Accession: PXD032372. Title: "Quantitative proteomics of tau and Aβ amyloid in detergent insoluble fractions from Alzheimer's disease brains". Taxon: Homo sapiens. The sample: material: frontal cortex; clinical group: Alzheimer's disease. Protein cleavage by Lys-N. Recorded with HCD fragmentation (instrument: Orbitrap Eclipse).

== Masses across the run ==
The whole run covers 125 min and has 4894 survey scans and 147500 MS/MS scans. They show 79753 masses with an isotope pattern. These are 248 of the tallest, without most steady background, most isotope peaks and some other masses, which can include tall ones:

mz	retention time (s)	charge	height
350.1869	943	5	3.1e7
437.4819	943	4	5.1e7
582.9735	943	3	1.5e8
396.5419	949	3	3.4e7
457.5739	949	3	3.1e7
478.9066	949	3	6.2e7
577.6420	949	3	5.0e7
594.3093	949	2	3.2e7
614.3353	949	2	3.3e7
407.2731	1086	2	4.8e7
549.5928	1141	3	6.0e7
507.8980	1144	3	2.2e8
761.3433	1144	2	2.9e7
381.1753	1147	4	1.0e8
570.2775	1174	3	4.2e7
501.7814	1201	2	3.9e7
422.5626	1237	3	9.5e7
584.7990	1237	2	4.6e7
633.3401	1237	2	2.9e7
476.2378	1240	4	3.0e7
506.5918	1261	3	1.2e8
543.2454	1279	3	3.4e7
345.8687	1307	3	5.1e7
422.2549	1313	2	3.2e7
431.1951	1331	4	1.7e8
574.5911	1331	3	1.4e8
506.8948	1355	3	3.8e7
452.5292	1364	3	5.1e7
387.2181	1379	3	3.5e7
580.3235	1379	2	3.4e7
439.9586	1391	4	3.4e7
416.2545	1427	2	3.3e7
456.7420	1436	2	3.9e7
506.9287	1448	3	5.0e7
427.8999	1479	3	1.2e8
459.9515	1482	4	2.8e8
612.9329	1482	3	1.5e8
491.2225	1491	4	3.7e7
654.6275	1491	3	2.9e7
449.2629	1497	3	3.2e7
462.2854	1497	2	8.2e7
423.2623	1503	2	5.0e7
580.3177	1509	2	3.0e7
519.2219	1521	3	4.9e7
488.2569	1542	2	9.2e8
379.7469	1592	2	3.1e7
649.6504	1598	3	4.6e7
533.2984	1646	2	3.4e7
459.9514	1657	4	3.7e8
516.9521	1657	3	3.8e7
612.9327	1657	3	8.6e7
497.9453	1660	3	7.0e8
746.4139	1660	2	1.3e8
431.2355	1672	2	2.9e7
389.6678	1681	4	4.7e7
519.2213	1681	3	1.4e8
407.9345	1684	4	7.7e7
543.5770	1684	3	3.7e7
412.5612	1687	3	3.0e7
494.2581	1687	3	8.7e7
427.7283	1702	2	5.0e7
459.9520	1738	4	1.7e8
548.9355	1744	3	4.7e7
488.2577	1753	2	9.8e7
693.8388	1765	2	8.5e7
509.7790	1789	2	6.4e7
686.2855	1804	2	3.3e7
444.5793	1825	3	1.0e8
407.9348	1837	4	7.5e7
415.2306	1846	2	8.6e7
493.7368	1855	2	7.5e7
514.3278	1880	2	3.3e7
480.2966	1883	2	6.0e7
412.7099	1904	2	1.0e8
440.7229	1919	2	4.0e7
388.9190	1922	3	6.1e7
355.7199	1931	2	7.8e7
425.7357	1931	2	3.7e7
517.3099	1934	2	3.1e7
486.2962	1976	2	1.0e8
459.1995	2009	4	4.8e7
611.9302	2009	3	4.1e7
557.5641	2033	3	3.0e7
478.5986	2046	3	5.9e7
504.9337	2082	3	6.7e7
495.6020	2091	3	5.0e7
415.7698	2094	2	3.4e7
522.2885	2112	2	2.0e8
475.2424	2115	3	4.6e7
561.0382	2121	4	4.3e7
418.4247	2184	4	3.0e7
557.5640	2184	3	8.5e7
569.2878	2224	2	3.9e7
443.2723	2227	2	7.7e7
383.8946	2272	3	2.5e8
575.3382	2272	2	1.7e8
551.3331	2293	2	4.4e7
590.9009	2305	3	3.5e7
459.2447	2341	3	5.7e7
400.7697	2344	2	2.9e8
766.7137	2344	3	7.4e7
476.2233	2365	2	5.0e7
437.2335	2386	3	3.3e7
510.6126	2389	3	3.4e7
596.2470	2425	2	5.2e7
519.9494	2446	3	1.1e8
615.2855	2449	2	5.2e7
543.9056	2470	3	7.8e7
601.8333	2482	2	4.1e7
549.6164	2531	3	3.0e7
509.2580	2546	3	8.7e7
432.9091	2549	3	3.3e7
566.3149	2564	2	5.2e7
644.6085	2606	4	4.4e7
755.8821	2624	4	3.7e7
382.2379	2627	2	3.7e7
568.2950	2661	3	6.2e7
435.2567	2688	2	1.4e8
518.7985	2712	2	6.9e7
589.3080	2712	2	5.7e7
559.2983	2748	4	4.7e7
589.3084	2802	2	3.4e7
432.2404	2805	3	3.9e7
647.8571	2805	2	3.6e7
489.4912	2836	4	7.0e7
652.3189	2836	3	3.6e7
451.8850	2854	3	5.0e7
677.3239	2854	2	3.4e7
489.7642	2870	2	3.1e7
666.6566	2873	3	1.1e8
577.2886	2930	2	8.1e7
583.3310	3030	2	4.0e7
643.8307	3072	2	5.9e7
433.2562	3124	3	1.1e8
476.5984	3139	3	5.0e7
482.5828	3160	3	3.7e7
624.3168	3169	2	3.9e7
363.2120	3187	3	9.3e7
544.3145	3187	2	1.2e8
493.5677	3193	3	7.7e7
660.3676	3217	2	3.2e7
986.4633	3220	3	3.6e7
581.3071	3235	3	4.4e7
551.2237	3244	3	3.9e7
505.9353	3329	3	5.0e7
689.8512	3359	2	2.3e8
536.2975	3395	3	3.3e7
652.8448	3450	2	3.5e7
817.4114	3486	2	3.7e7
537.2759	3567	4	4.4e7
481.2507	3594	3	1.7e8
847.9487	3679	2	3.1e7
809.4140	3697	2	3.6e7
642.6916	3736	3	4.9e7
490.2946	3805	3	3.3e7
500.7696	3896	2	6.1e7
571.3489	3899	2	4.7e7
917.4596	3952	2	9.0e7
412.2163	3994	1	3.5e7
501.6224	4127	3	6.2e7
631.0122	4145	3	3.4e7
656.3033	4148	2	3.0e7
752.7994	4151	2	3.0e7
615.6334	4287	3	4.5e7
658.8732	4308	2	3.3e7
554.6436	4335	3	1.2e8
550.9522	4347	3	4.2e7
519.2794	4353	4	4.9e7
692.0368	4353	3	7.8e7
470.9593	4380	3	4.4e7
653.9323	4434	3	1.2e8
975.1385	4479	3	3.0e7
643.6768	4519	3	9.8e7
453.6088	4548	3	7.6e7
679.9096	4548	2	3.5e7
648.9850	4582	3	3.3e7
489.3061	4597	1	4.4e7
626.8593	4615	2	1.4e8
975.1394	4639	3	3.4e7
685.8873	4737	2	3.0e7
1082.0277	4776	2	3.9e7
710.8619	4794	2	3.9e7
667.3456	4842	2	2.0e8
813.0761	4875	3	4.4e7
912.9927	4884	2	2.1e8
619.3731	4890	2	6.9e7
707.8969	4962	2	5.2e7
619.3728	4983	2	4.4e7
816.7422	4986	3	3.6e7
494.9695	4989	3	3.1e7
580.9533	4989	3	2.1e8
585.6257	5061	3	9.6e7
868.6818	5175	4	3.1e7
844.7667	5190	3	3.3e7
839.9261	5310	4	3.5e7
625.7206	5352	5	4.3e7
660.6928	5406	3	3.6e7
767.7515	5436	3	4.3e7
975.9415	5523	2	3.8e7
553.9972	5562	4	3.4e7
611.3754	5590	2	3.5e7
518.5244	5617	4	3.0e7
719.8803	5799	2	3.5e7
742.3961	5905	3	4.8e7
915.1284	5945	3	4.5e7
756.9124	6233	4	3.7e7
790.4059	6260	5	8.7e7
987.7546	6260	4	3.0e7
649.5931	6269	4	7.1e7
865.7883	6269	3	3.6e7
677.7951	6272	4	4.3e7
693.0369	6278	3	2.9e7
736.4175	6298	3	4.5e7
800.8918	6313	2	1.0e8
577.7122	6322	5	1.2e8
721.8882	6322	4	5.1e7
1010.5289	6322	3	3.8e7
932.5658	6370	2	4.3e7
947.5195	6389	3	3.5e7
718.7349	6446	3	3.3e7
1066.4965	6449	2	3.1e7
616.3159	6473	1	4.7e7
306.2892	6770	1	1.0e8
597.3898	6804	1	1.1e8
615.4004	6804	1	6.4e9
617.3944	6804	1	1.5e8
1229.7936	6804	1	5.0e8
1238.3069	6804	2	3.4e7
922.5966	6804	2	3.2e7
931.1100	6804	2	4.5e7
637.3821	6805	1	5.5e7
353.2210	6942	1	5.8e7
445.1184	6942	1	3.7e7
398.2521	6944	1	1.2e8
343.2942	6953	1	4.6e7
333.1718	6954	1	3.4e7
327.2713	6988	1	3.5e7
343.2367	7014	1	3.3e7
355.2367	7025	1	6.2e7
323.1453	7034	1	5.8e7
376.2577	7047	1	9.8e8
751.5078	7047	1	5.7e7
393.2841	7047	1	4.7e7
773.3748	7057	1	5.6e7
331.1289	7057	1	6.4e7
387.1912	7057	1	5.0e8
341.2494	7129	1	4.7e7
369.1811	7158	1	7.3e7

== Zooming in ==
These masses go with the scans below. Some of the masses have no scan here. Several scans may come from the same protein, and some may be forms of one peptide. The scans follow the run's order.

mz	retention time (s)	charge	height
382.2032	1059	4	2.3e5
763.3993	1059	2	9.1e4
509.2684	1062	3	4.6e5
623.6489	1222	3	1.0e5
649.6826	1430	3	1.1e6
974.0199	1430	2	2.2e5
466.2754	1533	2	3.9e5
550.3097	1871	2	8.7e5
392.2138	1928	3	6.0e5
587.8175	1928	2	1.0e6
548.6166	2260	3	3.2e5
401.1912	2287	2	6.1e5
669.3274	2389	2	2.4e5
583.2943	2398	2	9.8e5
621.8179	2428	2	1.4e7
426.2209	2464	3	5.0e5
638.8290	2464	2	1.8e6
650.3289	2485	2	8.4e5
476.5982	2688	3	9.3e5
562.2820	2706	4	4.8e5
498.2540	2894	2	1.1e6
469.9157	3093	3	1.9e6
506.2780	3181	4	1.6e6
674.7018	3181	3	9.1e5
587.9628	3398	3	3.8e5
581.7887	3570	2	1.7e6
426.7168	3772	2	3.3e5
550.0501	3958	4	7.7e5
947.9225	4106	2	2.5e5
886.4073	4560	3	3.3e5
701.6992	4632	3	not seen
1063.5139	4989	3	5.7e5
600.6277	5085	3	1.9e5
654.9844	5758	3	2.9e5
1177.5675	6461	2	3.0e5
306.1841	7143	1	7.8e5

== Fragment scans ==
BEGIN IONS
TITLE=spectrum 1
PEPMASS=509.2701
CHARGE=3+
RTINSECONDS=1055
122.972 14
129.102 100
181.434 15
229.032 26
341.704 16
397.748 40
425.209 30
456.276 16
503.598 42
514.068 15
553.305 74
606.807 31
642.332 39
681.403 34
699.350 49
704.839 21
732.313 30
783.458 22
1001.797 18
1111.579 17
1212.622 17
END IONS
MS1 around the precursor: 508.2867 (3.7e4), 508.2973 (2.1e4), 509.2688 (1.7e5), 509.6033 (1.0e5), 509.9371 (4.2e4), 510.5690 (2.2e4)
Ranked matches:
1. KNATSDDIKKSYR (99%)
Matched peaks: 553.305 = y4, 699.350 = y12++, 503.598 = prec-NH3+++, 397.748 = y6++, 642.332 = y11++, 681.403 = y5, 606.807 = y10++, 732.313 = b7, 425.209 = y3, 1111.579 = y9, 1212.622 = y10

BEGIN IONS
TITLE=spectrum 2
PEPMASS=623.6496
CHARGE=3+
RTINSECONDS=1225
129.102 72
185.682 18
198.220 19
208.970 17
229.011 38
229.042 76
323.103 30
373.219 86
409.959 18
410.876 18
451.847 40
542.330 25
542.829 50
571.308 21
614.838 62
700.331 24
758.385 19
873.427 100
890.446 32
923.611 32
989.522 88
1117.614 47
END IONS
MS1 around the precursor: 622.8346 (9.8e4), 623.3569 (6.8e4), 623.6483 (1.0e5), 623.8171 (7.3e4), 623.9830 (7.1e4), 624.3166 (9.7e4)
Ranked matches: no reliable match

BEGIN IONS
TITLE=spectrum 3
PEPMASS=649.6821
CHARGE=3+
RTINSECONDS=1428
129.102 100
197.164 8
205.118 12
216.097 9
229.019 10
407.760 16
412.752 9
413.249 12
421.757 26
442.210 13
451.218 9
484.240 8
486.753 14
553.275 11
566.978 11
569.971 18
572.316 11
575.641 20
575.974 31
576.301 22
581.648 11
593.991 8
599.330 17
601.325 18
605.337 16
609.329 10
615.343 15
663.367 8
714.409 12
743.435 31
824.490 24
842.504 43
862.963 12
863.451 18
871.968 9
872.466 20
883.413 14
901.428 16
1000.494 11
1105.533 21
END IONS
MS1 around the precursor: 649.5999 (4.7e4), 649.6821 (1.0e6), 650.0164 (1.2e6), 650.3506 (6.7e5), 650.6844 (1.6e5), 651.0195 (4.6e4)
Ranked matches:
1. KISQGTKVPEEKTTNTVS (90%)
Matched peaks: 842.504 = b8, 743.435 = b7, 421.757 = b8++, 824.490 = b8-H2O, 1105.533 = y10, 863.451 = b16-NH3++, 599.330 = b11++, 615.343 = b6, 205.118 = y2, 413.249 = b8-NH3++, 862.963 = b16-H2O++, 553.275 = y10++, 871.968 = b16++, 412.752 = b8-H2O++, 484.240 = int PEEK, 663.367 = b12++

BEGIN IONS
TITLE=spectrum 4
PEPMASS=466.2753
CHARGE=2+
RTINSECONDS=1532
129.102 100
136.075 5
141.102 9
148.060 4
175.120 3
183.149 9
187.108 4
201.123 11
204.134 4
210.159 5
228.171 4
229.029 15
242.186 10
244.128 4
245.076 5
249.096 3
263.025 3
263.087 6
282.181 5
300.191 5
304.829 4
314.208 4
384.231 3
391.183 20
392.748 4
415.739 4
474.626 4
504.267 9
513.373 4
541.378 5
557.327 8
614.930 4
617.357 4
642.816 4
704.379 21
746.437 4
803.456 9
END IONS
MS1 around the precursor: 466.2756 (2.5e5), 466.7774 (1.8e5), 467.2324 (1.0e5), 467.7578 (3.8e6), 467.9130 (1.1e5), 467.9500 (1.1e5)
Ranked matches:
1. KVSLIKDE (99%)
Matched peaks: 704.379 = y6, 391.183 = y3, 803.456 = y7, 504.267 = y4, 263.087 = y2, 300.191 = int VSL, 282.181 = int VSL-H2O, 541.378 = b5, 210.159 = b2-H2O, 245.076 = y2-H2O, 314.208 = int SLI, 513.373 = a5, 148.060 = y1, 392.748 = b7++, 228.171 = b2, 617.357 = y5, 244.128 = y4-NH3++, 384.231 = b7-NH3++

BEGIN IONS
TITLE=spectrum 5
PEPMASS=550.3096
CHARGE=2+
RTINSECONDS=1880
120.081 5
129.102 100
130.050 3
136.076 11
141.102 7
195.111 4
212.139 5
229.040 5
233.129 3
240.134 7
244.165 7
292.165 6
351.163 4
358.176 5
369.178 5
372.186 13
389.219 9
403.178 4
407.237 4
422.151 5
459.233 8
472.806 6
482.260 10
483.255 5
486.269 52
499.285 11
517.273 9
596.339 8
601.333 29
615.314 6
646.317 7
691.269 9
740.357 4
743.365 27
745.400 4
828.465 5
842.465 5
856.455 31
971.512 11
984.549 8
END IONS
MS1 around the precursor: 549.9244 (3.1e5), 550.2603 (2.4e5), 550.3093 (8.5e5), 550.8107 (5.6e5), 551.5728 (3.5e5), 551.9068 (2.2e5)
Ranked matches:
1. KEIQPPYKP (99%)
Matched peaks: 486.269 = y4-H2O, 856.455 = b7, 601.333 = y5, 499.285 = b4, 971.512 = y8, 136.076 = imm Y, 482.260 = b4-NH3, 389.219 = y3-H2O, 984.549 = b8, 596.339 = b5, 244.165 = y2, 240.134 = b2-H2O, 292.165 = int YK, 828.465 = a7, 358.176 = int PPY, 195.111 = int PP
Probable second peptide in the scan: KM[Oxidation]NEDGLTPEQRVD (3+, m/z 549.92): 517.273 = y4, 646.317 = y5, 691.269 = b6, 743.365 = y6

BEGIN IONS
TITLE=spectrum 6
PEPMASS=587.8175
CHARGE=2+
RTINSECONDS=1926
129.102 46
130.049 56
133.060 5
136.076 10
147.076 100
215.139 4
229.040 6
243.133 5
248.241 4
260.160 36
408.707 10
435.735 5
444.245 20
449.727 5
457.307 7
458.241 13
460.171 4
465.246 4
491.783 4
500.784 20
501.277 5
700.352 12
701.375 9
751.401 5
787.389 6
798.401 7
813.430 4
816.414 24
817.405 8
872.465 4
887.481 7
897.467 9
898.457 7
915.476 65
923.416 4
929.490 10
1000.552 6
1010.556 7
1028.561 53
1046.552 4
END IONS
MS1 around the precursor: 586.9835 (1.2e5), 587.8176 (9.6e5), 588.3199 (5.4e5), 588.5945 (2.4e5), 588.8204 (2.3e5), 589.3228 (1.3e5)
Ranked matches:
1. KSLKDEDVLQ (99%)
Matched peaks: 147.076 = y1, 915.476 = b8, 130.049 = y1-NH3, 1028.561 = b9, 260.160 = y2, 816.414 = b7, 444.245 = int SLKD, 458.241 = b8++, 408.707 = b7++, 701.375 = b6, 897.467 = b8-H2O, 887.481 = a8, 798.401 = b7-H2O, 1010.556 = b9-H2O, 457.307 = b4, 898.457 = b8-NH3, 243.133 = y2-NH3, 449.727 = b8-NH3++

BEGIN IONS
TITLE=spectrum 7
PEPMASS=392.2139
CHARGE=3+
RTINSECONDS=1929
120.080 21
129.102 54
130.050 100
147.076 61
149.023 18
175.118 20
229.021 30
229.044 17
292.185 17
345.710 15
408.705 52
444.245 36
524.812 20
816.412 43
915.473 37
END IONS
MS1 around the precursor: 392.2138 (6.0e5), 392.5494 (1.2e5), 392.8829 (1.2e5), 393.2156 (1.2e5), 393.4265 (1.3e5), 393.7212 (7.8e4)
The same neutral mass as scan 6, at another charge and at about the same time. Shared peaks include scan 6's b7, b7++, b8 and y1.
Ranked matches:
1. KSLKDEDVLQ (90%)
Matched peaks: 130.050 = y1-NH3, 147.076 = y1, 408.705 = b7++, 816.412 = b7, 915.473 = b8, 444.245 = int SLKD

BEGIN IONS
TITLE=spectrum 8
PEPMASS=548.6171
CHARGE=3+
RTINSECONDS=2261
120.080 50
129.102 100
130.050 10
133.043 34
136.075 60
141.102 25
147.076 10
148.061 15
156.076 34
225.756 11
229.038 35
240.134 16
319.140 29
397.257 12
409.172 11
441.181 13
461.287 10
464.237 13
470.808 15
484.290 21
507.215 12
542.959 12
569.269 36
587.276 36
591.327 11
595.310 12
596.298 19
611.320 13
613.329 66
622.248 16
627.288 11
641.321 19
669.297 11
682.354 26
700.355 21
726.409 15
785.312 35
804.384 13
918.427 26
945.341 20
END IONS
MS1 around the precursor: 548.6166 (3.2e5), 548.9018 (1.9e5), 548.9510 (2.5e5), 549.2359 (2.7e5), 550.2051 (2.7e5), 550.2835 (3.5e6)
Ranked matches:
1. KQLNEINYEDHKL (99%)
Matched peaks: 613.329 = b5, 136.075 = imm Y, 120.080 = b2-H2O++, 918.427 = y7, 484.290 = b4, 596.298 = b5-NH3, 641.321 = y5, 240.134 = b2-NH3, 726.409 = b6, 804.384 = y6, 595.310 = b5-H2O, 397.257 = y3
Probable second peptide in the scan: KNADGTIC[Carbamidomethyl]YDSTHY (3+, m/z 548.90): 319.140 = y2, 507.215 = y4, 587.276 = b6, 622.248 = y5, 700.355 = b7, 945.341 = y7

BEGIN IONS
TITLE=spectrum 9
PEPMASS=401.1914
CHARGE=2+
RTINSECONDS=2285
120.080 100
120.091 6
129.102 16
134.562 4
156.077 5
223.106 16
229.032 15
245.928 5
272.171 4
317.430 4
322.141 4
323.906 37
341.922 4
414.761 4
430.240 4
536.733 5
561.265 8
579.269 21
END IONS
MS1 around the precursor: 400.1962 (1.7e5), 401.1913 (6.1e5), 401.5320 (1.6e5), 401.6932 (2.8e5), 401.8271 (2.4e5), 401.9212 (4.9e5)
Ranked matches:
1. KSFSEFG (60%)
Matched peaks: 120.080 = imm F, 579.269 = b5, 223.106 = y2, 561.265 = b5-H2O, 322.141 = int SFS

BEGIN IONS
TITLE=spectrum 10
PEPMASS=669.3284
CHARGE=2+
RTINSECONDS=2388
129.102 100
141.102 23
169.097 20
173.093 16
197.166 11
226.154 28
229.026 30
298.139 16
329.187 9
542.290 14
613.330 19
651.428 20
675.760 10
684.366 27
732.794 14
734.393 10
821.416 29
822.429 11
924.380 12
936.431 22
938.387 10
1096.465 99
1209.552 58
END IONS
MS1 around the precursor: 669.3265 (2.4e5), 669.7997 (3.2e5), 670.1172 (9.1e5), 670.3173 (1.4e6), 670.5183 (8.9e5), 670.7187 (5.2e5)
Ranked matches:
1. KLC[Carbamidomethyl]DSYEIRPG (99%)
Matched peaks: 1096.465 = y9, 1209.552 = y10, 821.416 = y7, 936.431 = y8, 173.093 = y2, 734.393 = y6, 329.187 = y3

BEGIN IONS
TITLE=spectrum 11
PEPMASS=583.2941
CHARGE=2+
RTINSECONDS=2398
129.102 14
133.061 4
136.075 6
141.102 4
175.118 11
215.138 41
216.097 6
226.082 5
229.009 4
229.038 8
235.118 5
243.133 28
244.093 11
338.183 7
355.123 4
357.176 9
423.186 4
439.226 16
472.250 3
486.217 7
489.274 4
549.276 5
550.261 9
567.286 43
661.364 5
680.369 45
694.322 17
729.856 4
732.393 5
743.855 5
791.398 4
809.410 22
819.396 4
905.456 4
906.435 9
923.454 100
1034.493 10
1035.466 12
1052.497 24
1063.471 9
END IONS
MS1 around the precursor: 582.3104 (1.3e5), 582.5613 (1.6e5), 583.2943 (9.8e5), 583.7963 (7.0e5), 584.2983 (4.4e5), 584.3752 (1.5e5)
Ranked matches:
1. KNNEVSFSQI (95%)
Matched peaks: 923.454 = y8, 680.369 = y6, 567.286 = b5-H2O, 243.133 = y2-NH3, 809.410 = y7, 244.093 = int NE, 1034.493 = b9, 906.435 = b8, 216.097 = int SQ, 226.082 = int NE-H2O, 791.398 = y7-H2O, 819.396 = b7, 905.456 = y8-H2O

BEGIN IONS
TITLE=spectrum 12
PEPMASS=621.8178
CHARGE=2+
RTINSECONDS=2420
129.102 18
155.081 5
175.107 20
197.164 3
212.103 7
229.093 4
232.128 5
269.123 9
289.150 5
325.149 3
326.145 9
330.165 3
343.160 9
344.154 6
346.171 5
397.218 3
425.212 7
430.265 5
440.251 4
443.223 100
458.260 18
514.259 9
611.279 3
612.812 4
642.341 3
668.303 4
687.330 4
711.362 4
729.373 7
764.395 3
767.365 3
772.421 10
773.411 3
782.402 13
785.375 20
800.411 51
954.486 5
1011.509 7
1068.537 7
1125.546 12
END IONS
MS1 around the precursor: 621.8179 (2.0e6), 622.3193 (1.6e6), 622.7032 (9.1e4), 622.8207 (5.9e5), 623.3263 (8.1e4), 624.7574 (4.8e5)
Ranked matches:
1. KSELPSSAPGGGGV (99%)
Matched peaks: 443.223 = y6, 800.411 = b8, 175.107 = y2, 785.375 = y10, 458.260 = b4, 782.402 = b8-H2O, 1125.546 = b13, 772.421 = a8, 514.259 = y7, 343.160 = int PSSA, 326.145 = int PGGGG, 269.123 = int PGGG, 212.103 = int PGG, 729.373 = b7, 1068.537 = b12, 1011.509 = b11, 430.265 = a4, 954.486 = b10, 289.150 = y4, 346.171 = y5, 232.128 = y3, 155.081 = int PG, 612.812 = prec-H2O++, 229.093 = int GGGG, 711.362 = b7-H2O, 440.251 = b4-H2O, 642.341 = b6, 330.165 = int SEL, 767.365 = y10-H2O

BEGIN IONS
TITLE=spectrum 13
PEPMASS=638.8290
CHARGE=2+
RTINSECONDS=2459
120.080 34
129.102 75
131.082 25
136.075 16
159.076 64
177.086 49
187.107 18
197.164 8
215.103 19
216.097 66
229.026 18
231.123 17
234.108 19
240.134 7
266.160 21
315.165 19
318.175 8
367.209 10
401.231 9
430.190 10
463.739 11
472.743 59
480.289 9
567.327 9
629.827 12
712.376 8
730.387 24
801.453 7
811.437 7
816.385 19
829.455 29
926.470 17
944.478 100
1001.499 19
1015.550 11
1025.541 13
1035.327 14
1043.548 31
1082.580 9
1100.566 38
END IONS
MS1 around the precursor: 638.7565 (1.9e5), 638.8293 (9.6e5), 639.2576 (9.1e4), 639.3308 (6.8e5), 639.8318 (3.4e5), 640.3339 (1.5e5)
Ranked matches:
1. KHTLSYVDVGTG (99%)
Matched peaks: 944.478 = b8, 216.097 = y3-H2O, 159.076 = y2-H2O, 472.743 = b8++, 177.086 = y2, 1100.566 = b10, 1043.548 = b9, 829.455 = b7, 730.387 = b6, 266.160 = b2, 234.108 = y3, 215.103 = int VD, 315.165 = y4-H2O, 187.107 = int VD-CO, 926.470 = b8-H2O, 136.075 = imm Y, 1025.541 = b9-H2O, 629.827 = prec-H2O++, 463.739 = b8-H2O++, 1015.550 = a9, 367.209 = b3, 430.190 = y5-H2O, 567.327 = b5, 480.289 = b4, 712.376 = b6-H2O, 811.437 = b7-H2O

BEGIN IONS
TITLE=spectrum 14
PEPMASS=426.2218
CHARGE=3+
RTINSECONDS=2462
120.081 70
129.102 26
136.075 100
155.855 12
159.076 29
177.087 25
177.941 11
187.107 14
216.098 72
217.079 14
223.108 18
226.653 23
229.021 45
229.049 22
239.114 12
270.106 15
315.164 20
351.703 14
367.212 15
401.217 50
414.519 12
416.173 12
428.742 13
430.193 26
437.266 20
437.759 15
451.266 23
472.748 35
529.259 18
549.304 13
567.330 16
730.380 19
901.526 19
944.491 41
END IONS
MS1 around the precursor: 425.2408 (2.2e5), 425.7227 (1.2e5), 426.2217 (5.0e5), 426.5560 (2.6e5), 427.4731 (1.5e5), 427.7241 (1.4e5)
The same neutral mass as scan 13, in a different charge state and at about the same time. Recurring here: scan 13's b3, b5, b6, b8, b8++ and y2.
Ranked matches:
1. KHTLSYVDVGTG (90%)
Matched peaks: 136.075 = imm Y, 216.098 = y3-H2O, 944.491 = b8, 472.748 = b8++, 159.076 = y2-H2O, 430.193 = y5-H2O, 177.087 = y2, 315.164 = y4-H2O, 730.380 = b6, 529.259 = y6-H2O, 567.330 = b5, 367.212 = b3, 239.114 = int HT

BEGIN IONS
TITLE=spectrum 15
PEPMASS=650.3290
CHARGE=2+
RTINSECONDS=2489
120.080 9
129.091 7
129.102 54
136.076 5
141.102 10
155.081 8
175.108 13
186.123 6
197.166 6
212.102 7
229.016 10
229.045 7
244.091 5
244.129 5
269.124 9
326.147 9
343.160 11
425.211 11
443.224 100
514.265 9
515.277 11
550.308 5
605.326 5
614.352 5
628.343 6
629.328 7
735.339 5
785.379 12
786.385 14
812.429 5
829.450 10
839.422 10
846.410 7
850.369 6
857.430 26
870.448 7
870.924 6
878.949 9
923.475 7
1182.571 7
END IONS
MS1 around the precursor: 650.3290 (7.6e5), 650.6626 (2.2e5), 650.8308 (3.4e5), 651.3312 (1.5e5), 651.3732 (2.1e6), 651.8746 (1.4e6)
Ranked matches:
1. KSE[Carbamidomethyl]LPSSAPGGGGV (15%)
2. [Carbamidomethyl]-KSELPSSAPGGGGV (15%)
3. K[Carbamidomethyl]SELPSSAPGGGGV (10%)
Matched peaks, taking the likeliest candidate: 443.224 = y6, 857.430 = b8, 786.385 = b7, 175.108 = y2, 785.379 = y10, 515.277 = b4, 343.160 = int PSSA, 839.422 = b8-H2O, 269.124 = int PGGG, 326.147 = int PGGGG, 514.265 = y7, 155.081 = int PG, 1182.571 = b13, 212.102 = int PGG

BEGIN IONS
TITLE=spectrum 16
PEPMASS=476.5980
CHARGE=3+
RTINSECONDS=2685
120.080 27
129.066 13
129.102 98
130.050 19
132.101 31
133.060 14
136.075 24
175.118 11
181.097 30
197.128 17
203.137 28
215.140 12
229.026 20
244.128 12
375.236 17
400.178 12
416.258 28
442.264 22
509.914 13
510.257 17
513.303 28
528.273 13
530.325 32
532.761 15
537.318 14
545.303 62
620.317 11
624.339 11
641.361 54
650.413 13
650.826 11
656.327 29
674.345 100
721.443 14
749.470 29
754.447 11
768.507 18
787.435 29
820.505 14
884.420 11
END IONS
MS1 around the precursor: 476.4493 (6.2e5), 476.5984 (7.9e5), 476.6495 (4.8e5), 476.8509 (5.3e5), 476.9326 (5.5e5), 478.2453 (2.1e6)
Ranked matches:
1. KLAEAQIEELRQ (99%)
Matched peaks: 674.345 = y5, 545.303 = y4, 641.361 = b6, 787.435 = y6, 656.327 = y5-H2O, 513.303 = b5, 416.258 = y3, 442.264 = b4, 130.050 = y1-NH3, 528.273 = y4-NH3, 129.066 = y1-H2O, 624.339 = b6-NH3, 754.447 = b7

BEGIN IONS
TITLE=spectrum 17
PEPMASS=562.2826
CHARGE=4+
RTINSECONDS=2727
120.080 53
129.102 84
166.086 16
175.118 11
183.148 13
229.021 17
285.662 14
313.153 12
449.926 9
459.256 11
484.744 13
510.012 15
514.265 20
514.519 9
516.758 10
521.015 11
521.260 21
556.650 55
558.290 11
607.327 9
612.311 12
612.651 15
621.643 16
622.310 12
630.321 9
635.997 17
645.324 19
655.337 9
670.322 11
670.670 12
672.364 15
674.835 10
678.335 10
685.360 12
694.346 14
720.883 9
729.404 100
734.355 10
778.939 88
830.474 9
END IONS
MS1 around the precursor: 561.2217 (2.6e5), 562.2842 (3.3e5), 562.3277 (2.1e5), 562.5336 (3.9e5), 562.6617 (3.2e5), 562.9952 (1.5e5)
Ranked matches:
1. KRLGC[Carbamidomethyl]GPEGERDIKEHAFF (90%)
Matched peaks: 120.080 = imm F, 521.260 = y4, 514.265 = int ERDI, 645.324 = b17+++, 621.643 = b16+++, 166.086 = y1, 672.364 = b6, 694.346 = b18+++, 313.153 = y2, 612.311 = b11-NH3++, 678.335 = b12++, 674.835 = y11++, 655.337 = b6-NH3

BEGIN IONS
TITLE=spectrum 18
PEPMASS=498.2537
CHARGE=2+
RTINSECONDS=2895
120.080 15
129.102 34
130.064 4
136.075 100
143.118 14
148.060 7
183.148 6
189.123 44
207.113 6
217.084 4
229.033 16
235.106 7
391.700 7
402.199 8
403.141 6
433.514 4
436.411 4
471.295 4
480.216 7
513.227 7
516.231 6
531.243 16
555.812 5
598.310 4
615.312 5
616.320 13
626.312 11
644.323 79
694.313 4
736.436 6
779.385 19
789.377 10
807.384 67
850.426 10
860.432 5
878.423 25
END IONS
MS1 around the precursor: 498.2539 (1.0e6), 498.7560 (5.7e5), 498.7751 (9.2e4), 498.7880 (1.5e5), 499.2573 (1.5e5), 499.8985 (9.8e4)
Ranked matches:
1. KGTDELYAV (95%)
Matched peaks: 136.075 = imm Y, 644.323 = b6, 807.384 = b7, 189.123 = y2, 878.423 = b8, 531.243 = b5, 626.312 = b6-H2O, 789.377 = b7-H2O, 850.426 = a8, 402.199 = b4, 513.227 = b5-H2O, 235.106 = int YA, 207.113 = int YA-CO

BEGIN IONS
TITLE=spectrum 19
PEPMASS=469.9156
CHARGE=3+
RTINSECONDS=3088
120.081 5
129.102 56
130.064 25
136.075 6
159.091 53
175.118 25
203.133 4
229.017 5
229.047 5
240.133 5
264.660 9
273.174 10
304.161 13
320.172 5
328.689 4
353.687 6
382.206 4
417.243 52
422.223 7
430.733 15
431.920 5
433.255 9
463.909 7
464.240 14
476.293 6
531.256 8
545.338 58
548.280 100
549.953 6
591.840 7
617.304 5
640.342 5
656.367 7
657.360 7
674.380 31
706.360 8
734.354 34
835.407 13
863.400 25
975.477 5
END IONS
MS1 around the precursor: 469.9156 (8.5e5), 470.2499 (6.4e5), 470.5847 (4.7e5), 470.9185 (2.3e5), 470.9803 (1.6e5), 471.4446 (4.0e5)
Ranked matches:
1. RYIDWEKLER (99%)
Matched peaks: 548.280 = b4, 545.338 = y4, 159.091 = imm W, 417.243 = y3, 734.354 = b5, 674.380 = y5, 175.118 = y1, 863.400 = b6, 430.733 = y6++, 464.240 = prec-NH3+++, 835.407 = a6, 304.161 = y2, 273.174 = y4++, 433.255 = b3, 264.660 = y4-NH3++, 531.256 = b4-NH3, 706.360 = a5, 422.223 = y6-NH3++, 463.909 = prec-H2O+++, 656.367 = y5-H2O, 657.360 = y5-NH3, 136.075 = imm Y, 975.477 = y7, 320.172 = b2, 328.689 = y5-H2O++

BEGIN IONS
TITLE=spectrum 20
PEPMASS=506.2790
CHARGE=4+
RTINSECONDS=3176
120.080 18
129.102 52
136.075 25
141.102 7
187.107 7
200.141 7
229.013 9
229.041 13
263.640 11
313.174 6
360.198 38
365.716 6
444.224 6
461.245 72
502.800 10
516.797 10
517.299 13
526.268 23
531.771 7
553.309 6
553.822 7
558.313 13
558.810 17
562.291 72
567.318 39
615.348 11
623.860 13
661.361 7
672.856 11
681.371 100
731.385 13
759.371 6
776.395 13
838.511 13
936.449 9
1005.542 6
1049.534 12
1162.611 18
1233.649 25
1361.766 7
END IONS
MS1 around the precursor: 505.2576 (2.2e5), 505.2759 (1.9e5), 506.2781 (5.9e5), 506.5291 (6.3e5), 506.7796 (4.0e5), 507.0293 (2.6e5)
Ranked matches:
1. KALLERTGYTLDVTTGQR (90%)
Matched peaks: 681.371 = b12++, 461.245 = y4, 562.291 = y5, 567.318 = b10++, 360.198 = y3, 136.075 = imm Y, 558.810 = b10-NH3++, 517.299 = b9++ isotope, 776.395 = y7, 558.313 = b10-H2O++, 623.860 = b11++, 615.348 = b11-NH3++, 672.856 = b12-NH3++, 516.797 = b9++, 661.361 = y6, 200.141 = b2, 759.371 = y7-NH3, 444.224 = y4-NH3

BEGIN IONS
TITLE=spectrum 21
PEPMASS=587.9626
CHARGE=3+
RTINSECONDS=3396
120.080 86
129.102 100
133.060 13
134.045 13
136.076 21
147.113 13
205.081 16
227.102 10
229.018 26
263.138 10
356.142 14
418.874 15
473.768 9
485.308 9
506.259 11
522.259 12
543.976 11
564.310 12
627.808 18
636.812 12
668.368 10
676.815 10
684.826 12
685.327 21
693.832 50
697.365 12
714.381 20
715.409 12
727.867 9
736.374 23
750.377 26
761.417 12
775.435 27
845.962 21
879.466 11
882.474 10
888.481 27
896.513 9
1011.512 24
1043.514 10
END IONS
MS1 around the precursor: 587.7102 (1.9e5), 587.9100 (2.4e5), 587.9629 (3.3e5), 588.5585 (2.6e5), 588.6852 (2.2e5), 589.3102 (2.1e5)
Ranked matches:
1. KEREQLGSDQTNLFP (90%)
Matched peaks: 120.080 = imm F, 693.832 = b12++, 750.377 = b13++, 685.327 = b12-NH3++, 627.808 = b11-H2O++, 636.812 = b11++, 684.826 = b12-H2O++, 522.259 = b9++, 263.138 = y2, 1043.514 = b9

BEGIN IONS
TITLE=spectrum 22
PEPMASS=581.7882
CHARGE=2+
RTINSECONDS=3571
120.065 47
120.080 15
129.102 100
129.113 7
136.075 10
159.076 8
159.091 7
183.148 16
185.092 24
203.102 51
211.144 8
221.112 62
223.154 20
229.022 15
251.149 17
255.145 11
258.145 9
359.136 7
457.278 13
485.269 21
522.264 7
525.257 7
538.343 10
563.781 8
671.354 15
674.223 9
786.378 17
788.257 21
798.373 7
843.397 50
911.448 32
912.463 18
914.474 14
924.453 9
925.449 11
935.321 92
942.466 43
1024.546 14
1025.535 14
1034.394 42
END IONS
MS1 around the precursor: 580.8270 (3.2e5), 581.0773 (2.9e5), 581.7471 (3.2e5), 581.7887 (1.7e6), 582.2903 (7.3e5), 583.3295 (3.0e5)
Ranked matches:
1. KENIWDGVTT (99%)
Matched peaks: 221.112 = y2, 203.102 = y2-H2O, 843.397 = b7, 120.065 = y1, 942.466 = b8, 485.269 = b4, 786.378 = b6, 671.354 = b5, 914.474 = a8, 457.278 = a4, 925.449 = b8-NH3, 258.145 = b2, 924.453 = b8-H2O, 522.264 = b9++, 359.136 = int WDG, 159.091 = imm W

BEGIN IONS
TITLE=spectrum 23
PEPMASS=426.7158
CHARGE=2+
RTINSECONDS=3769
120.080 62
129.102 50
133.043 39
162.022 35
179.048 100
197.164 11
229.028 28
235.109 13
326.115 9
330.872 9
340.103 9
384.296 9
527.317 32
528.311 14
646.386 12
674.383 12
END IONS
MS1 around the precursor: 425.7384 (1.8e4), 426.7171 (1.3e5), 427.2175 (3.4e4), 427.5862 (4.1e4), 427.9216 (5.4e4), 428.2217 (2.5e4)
Ranked matches:
1. KIGLDFC[Carbamidomethyl] (90%)
Matched peaks: 179.048 = y1, 120.080 = imm F, 133.043 = imm C(cam), 527.317 = b5, 674.383 = b6, 326.115 = y2

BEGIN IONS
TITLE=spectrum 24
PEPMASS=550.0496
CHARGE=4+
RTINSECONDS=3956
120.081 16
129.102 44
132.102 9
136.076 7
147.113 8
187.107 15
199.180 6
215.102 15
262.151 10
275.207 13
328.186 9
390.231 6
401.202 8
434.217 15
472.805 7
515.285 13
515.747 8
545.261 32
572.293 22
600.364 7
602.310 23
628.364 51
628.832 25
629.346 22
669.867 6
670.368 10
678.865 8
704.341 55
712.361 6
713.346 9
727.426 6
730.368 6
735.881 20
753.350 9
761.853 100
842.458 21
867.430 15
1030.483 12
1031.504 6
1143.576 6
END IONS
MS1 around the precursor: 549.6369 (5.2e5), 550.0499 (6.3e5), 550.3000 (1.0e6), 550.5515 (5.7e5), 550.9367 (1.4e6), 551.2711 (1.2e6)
Ranked matches:
1. KVTEGLVDVILYHQPDDKK (99%)
Matched peaks: 628.364 = b6, 129.102 = y1-H2O, 628.832 = y10++, 602.310 = y5, 572.293 = y9++, 842.458 = b8, 735.881 = y12++, 867.430 = y7, 434.217 = y7++, 187.107 = y3-NH3++, 215.102 = int VD, 515.285 = b5, 275.207 = y2, 1030.483 = y8, 713.346 = y6-NH3, 328.186 = int LVD, 515.747 = y8++, 147.113 = y1, 401.202 = int TEGL, 136.076 = imm Y, 727.426 = b7, 730.368 = y6, 712.361 = y6-H2O, 1143.576 = y9, 390.231 = y3

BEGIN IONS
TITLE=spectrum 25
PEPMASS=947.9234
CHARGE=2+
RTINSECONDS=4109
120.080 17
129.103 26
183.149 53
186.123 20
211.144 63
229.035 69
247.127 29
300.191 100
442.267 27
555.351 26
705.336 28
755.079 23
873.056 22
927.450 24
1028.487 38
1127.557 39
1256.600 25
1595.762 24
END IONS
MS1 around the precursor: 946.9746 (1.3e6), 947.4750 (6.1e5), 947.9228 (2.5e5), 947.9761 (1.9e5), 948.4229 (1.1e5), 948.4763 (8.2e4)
Ranked matches:
1. KDVVIQDDDVEC[Carbamidomethyl]TMVE (90%)
Matched peaks: 1127.557 = b10, 1028.487 = b9, 247.127 = y2, 442.267 = b4, 555.351 = b5, 1256.600 = b11

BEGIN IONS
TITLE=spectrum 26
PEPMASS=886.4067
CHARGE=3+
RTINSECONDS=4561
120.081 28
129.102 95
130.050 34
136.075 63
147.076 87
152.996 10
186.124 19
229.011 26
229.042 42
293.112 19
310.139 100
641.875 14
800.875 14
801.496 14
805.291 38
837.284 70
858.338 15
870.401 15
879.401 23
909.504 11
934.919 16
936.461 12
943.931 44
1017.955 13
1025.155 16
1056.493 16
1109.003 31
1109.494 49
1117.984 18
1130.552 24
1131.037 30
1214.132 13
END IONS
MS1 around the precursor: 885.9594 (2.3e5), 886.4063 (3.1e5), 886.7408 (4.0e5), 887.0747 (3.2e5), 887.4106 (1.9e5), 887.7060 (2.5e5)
Ranked matches: no reliable match

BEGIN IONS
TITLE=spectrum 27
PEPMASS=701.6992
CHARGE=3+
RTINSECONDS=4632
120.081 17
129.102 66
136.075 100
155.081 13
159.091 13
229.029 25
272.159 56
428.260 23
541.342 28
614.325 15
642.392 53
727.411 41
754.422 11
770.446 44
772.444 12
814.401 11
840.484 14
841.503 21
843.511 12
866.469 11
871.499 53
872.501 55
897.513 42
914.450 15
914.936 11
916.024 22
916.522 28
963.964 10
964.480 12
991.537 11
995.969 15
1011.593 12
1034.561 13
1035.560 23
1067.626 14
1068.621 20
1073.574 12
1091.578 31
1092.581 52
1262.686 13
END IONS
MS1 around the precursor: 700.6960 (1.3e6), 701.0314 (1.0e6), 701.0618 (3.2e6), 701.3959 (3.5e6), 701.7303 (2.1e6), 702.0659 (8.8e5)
Ranked matches: unidentified
Seems to contain ions of: KVNNASLIGLGYTQTLRPGV (3+, m/z 701.06): 272.159 = y3, 428.260 = y4, 541.342 = y5, 614.325 = b6, 642.392 = y6, 727.411 = b7, 770.446 = y7, 871.499 = y8, 897.513 = b9, 1034.561 = y9, 1067.626 = b11, 1091.578 = y10

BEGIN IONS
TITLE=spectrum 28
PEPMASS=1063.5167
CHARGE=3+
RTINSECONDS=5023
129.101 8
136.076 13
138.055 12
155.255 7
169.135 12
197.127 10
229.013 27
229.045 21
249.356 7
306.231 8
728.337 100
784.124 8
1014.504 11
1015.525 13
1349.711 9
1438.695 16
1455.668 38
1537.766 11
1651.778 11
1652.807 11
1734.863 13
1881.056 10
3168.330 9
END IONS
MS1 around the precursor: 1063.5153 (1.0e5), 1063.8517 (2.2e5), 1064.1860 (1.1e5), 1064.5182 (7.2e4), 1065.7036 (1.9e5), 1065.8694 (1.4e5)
Ranked matches:
1. KLLSQEEGEYFNVPVPPEGSEANEELRQ (60%)
Matched peaks: 728.337 = y13++, 1455.668 = y13, 1438.695 = b12, 136.076 = imm Y, 169.135 = b3-H2O++, 1537.766 = b13, 1651.778 = y15, 1014.504 = b9, 197.127 = int VP

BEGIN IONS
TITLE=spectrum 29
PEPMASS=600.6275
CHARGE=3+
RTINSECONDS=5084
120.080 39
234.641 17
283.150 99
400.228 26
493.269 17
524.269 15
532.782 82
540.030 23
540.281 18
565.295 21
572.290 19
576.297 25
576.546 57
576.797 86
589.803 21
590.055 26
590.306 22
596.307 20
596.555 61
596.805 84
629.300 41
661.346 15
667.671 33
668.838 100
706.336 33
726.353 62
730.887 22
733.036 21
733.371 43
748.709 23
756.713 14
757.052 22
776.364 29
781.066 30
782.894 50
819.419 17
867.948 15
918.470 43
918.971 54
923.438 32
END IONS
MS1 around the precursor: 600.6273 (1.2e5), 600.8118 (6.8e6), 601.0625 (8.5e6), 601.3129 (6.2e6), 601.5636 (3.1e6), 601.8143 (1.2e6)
Ranked matches:
1. KLPEGHSSQQTKNEQS picked at isotope +2 (60%)
Matched peaks: 782.894 = b14++, 706.336 = y6, 234.641 = b4++, 661.346 = b12++

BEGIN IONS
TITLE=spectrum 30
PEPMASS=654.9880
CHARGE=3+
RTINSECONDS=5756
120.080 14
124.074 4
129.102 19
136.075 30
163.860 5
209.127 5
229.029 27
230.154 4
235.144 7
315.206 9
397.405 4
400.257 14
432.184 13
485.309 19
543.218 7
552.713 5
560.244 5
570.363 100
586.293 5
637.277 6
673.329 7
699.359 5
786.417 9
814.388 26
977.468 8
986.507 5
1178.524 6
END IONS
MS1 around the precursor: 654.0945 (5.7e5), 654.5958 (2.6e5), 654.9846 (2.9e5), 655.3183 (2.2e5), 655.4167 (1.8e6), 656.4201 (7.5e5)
Ranked matches:
1. KADSPSIDYAELLQHFE (90%)
Matched peaks: 136.075 = imm Y, 814.388 = b8, 120.080 = imm F, 432.184 = y3, 786.417 = y6, 977.468 = b9, 543.218 = y4-NH3, 673.329 = y5, 699.359 = b7, 586.293 = b6, 986.507 = y8, 560.244 = y4

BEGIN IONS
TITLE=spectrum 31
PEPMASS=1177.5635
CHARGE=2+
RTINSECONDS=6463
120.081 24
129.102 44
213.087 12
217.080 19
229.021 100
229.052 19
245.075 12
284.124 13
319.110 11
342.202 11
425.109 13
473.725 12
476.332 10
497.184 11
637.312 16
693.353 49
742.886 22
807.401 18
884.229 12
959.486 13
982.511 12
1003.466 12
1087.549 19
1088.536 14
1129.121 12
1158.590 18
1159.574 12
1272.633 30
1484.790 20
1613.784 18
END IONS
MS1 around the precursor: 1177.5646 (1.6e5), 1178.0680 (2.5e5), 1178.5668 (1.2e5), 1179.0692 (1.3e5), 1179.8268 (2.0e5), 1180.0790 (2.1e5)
Ranked matches:
1. KLVESEC[Carbamidomethyl]LQANLVEMLFSED (90%)
Matched peaks: 693.353 = b12++, 1272.633 = b11, 120.081 = imm F, 742.886 = b13++, 1484.790 = b13, 1087.549 = b9, 807.401 = b14++, 1158.590 = b10, 959.486 = b8, 245.075 = y2-H2O, 342.202 = int LVE, 497.184 = y4

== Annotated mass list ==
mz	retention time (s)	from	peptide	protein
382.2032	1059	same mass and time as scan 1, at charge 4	KNATSDDIKKSYR	DNAJC5
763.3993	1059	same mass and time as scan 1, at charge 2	KNATSDDIKKSYR	DNAJC5
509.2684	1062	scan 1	KNATSDDIKKSYR	DNAJC5
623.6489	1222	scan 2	unassigned	-
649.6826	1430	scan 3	KISQGTKVPEEKTTNTVS	PRKCB
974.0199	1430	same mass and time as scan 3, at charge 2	KISQGTKVPEEKTTNTVS	PRKCB
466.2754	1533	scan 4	KVSLIKDE	STXBP3
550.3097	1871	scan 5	KEIQPPYKP	PRKCB
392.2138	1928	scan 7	KSLKDEDVLQ	TECR
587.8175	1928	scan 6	KSLKDEDVLQ	TECR
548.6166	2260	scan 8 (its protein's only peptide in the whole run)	KQLNEINYEDHKL	CFB (rests on one peptide)
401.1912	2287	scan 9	KSFSEFG (uncertain)	HNRNPR, if the peptide is right
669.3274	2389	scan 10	KLC[Carbamidomethyl]DSYEIRPG	HNRNPR
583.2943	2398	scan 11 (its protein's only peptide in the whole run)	KNNEVSFSQI	PTPRJ (rests on one peptide)
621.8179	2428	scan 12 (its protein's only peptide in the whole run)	KSELPSSAPGGGGV	FXYD7 (rests on one peptide)
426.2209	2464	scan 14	KHTLSYVDVGTG	SDHA
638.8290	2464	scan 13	KHTLSYVDVGTG	SDHA
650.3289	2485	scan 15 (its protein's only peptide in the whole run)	KSE[Carbamidomethyl]LPSSAPGGGGV (only a guess)	FXYD7, if the peptide is right (rests on one peptide)
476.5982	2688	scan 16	KLAEAQIEELRQ	DIABLO
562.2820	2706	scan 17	KRLGC[Carbamidomethyl]GPEGERDIKEHAFF	PRKCB
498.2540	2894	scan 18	KGTDELYAV	PRKCB
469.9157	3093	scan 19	RYIDWEKLER	PRKCB
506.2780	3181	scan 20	KALLERTGYTLDVTTGQR	HNRNPR (or a close relative)
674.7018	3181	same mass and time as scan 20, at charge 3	KALLERTGYTLDVTTGQR	HNRNPR (or a close relative)
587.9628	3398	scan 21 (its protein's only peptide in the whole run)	KEREQLGSDQTNLFP	AVL9 (rests on one peptide)
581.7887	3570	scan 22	KENIWDGVTT	PRKCB
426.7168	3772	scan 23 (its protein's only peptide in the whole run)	KIGLDFC[Carbamidomethyl]	DDX3X (or a close relative) (rests on one peptide)
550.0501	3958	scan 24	KVTEGLVDVILYHQPDDKK	HNRNPR
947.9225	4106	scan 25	KDVVIQDDDVEC[Carbamidomethyl]TMVE	PRKCB (or a close relative)
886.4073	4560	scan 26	unassigned	-
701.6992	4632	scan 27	unassigned	-
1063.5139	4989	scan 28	KLLSQEEGEYFNVPVPPEGSEANEELRQ (uncertain)	PRKCB, if the peptide is right
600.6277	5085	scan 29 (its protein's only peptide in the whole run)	KLPEGHSSQQTKNEQS picked at isotope +2 (uncertain)	SYTL2, if the peptide is right (rests on one peptide)
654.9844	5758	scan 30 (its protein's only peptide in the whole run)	KADSPSIDYAELLQHFE	VAC14 (rests on one peptide)
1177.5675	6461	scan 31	KLVESEC[Carbamidomethyl]LQANLVEMLFSED	TXNDC17
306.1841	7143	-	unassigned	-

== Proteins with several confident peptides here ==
- Scans 3, 5, 17, 18, 19, 22 and 25: 7 peptides of Protein kinase C beta type (PRKCB, P05771). These scans cover residues 309-326, 362-370, 375-390, 489-498 and 582-619 of its 671 residues. 1 of the peptides could also come from a close relative. Scan 28 may belong here too.
- Scans 10, 20 and 24: 3 peptides of Heterogeneous nuclear ribonucleoprotein R (HNRNPR, O43390). These scans cover residues 128-145, 224-234 and 268-286 of its 633 residues. 1 of the peptides could also come from a close relative. Scan 9 may belong here too.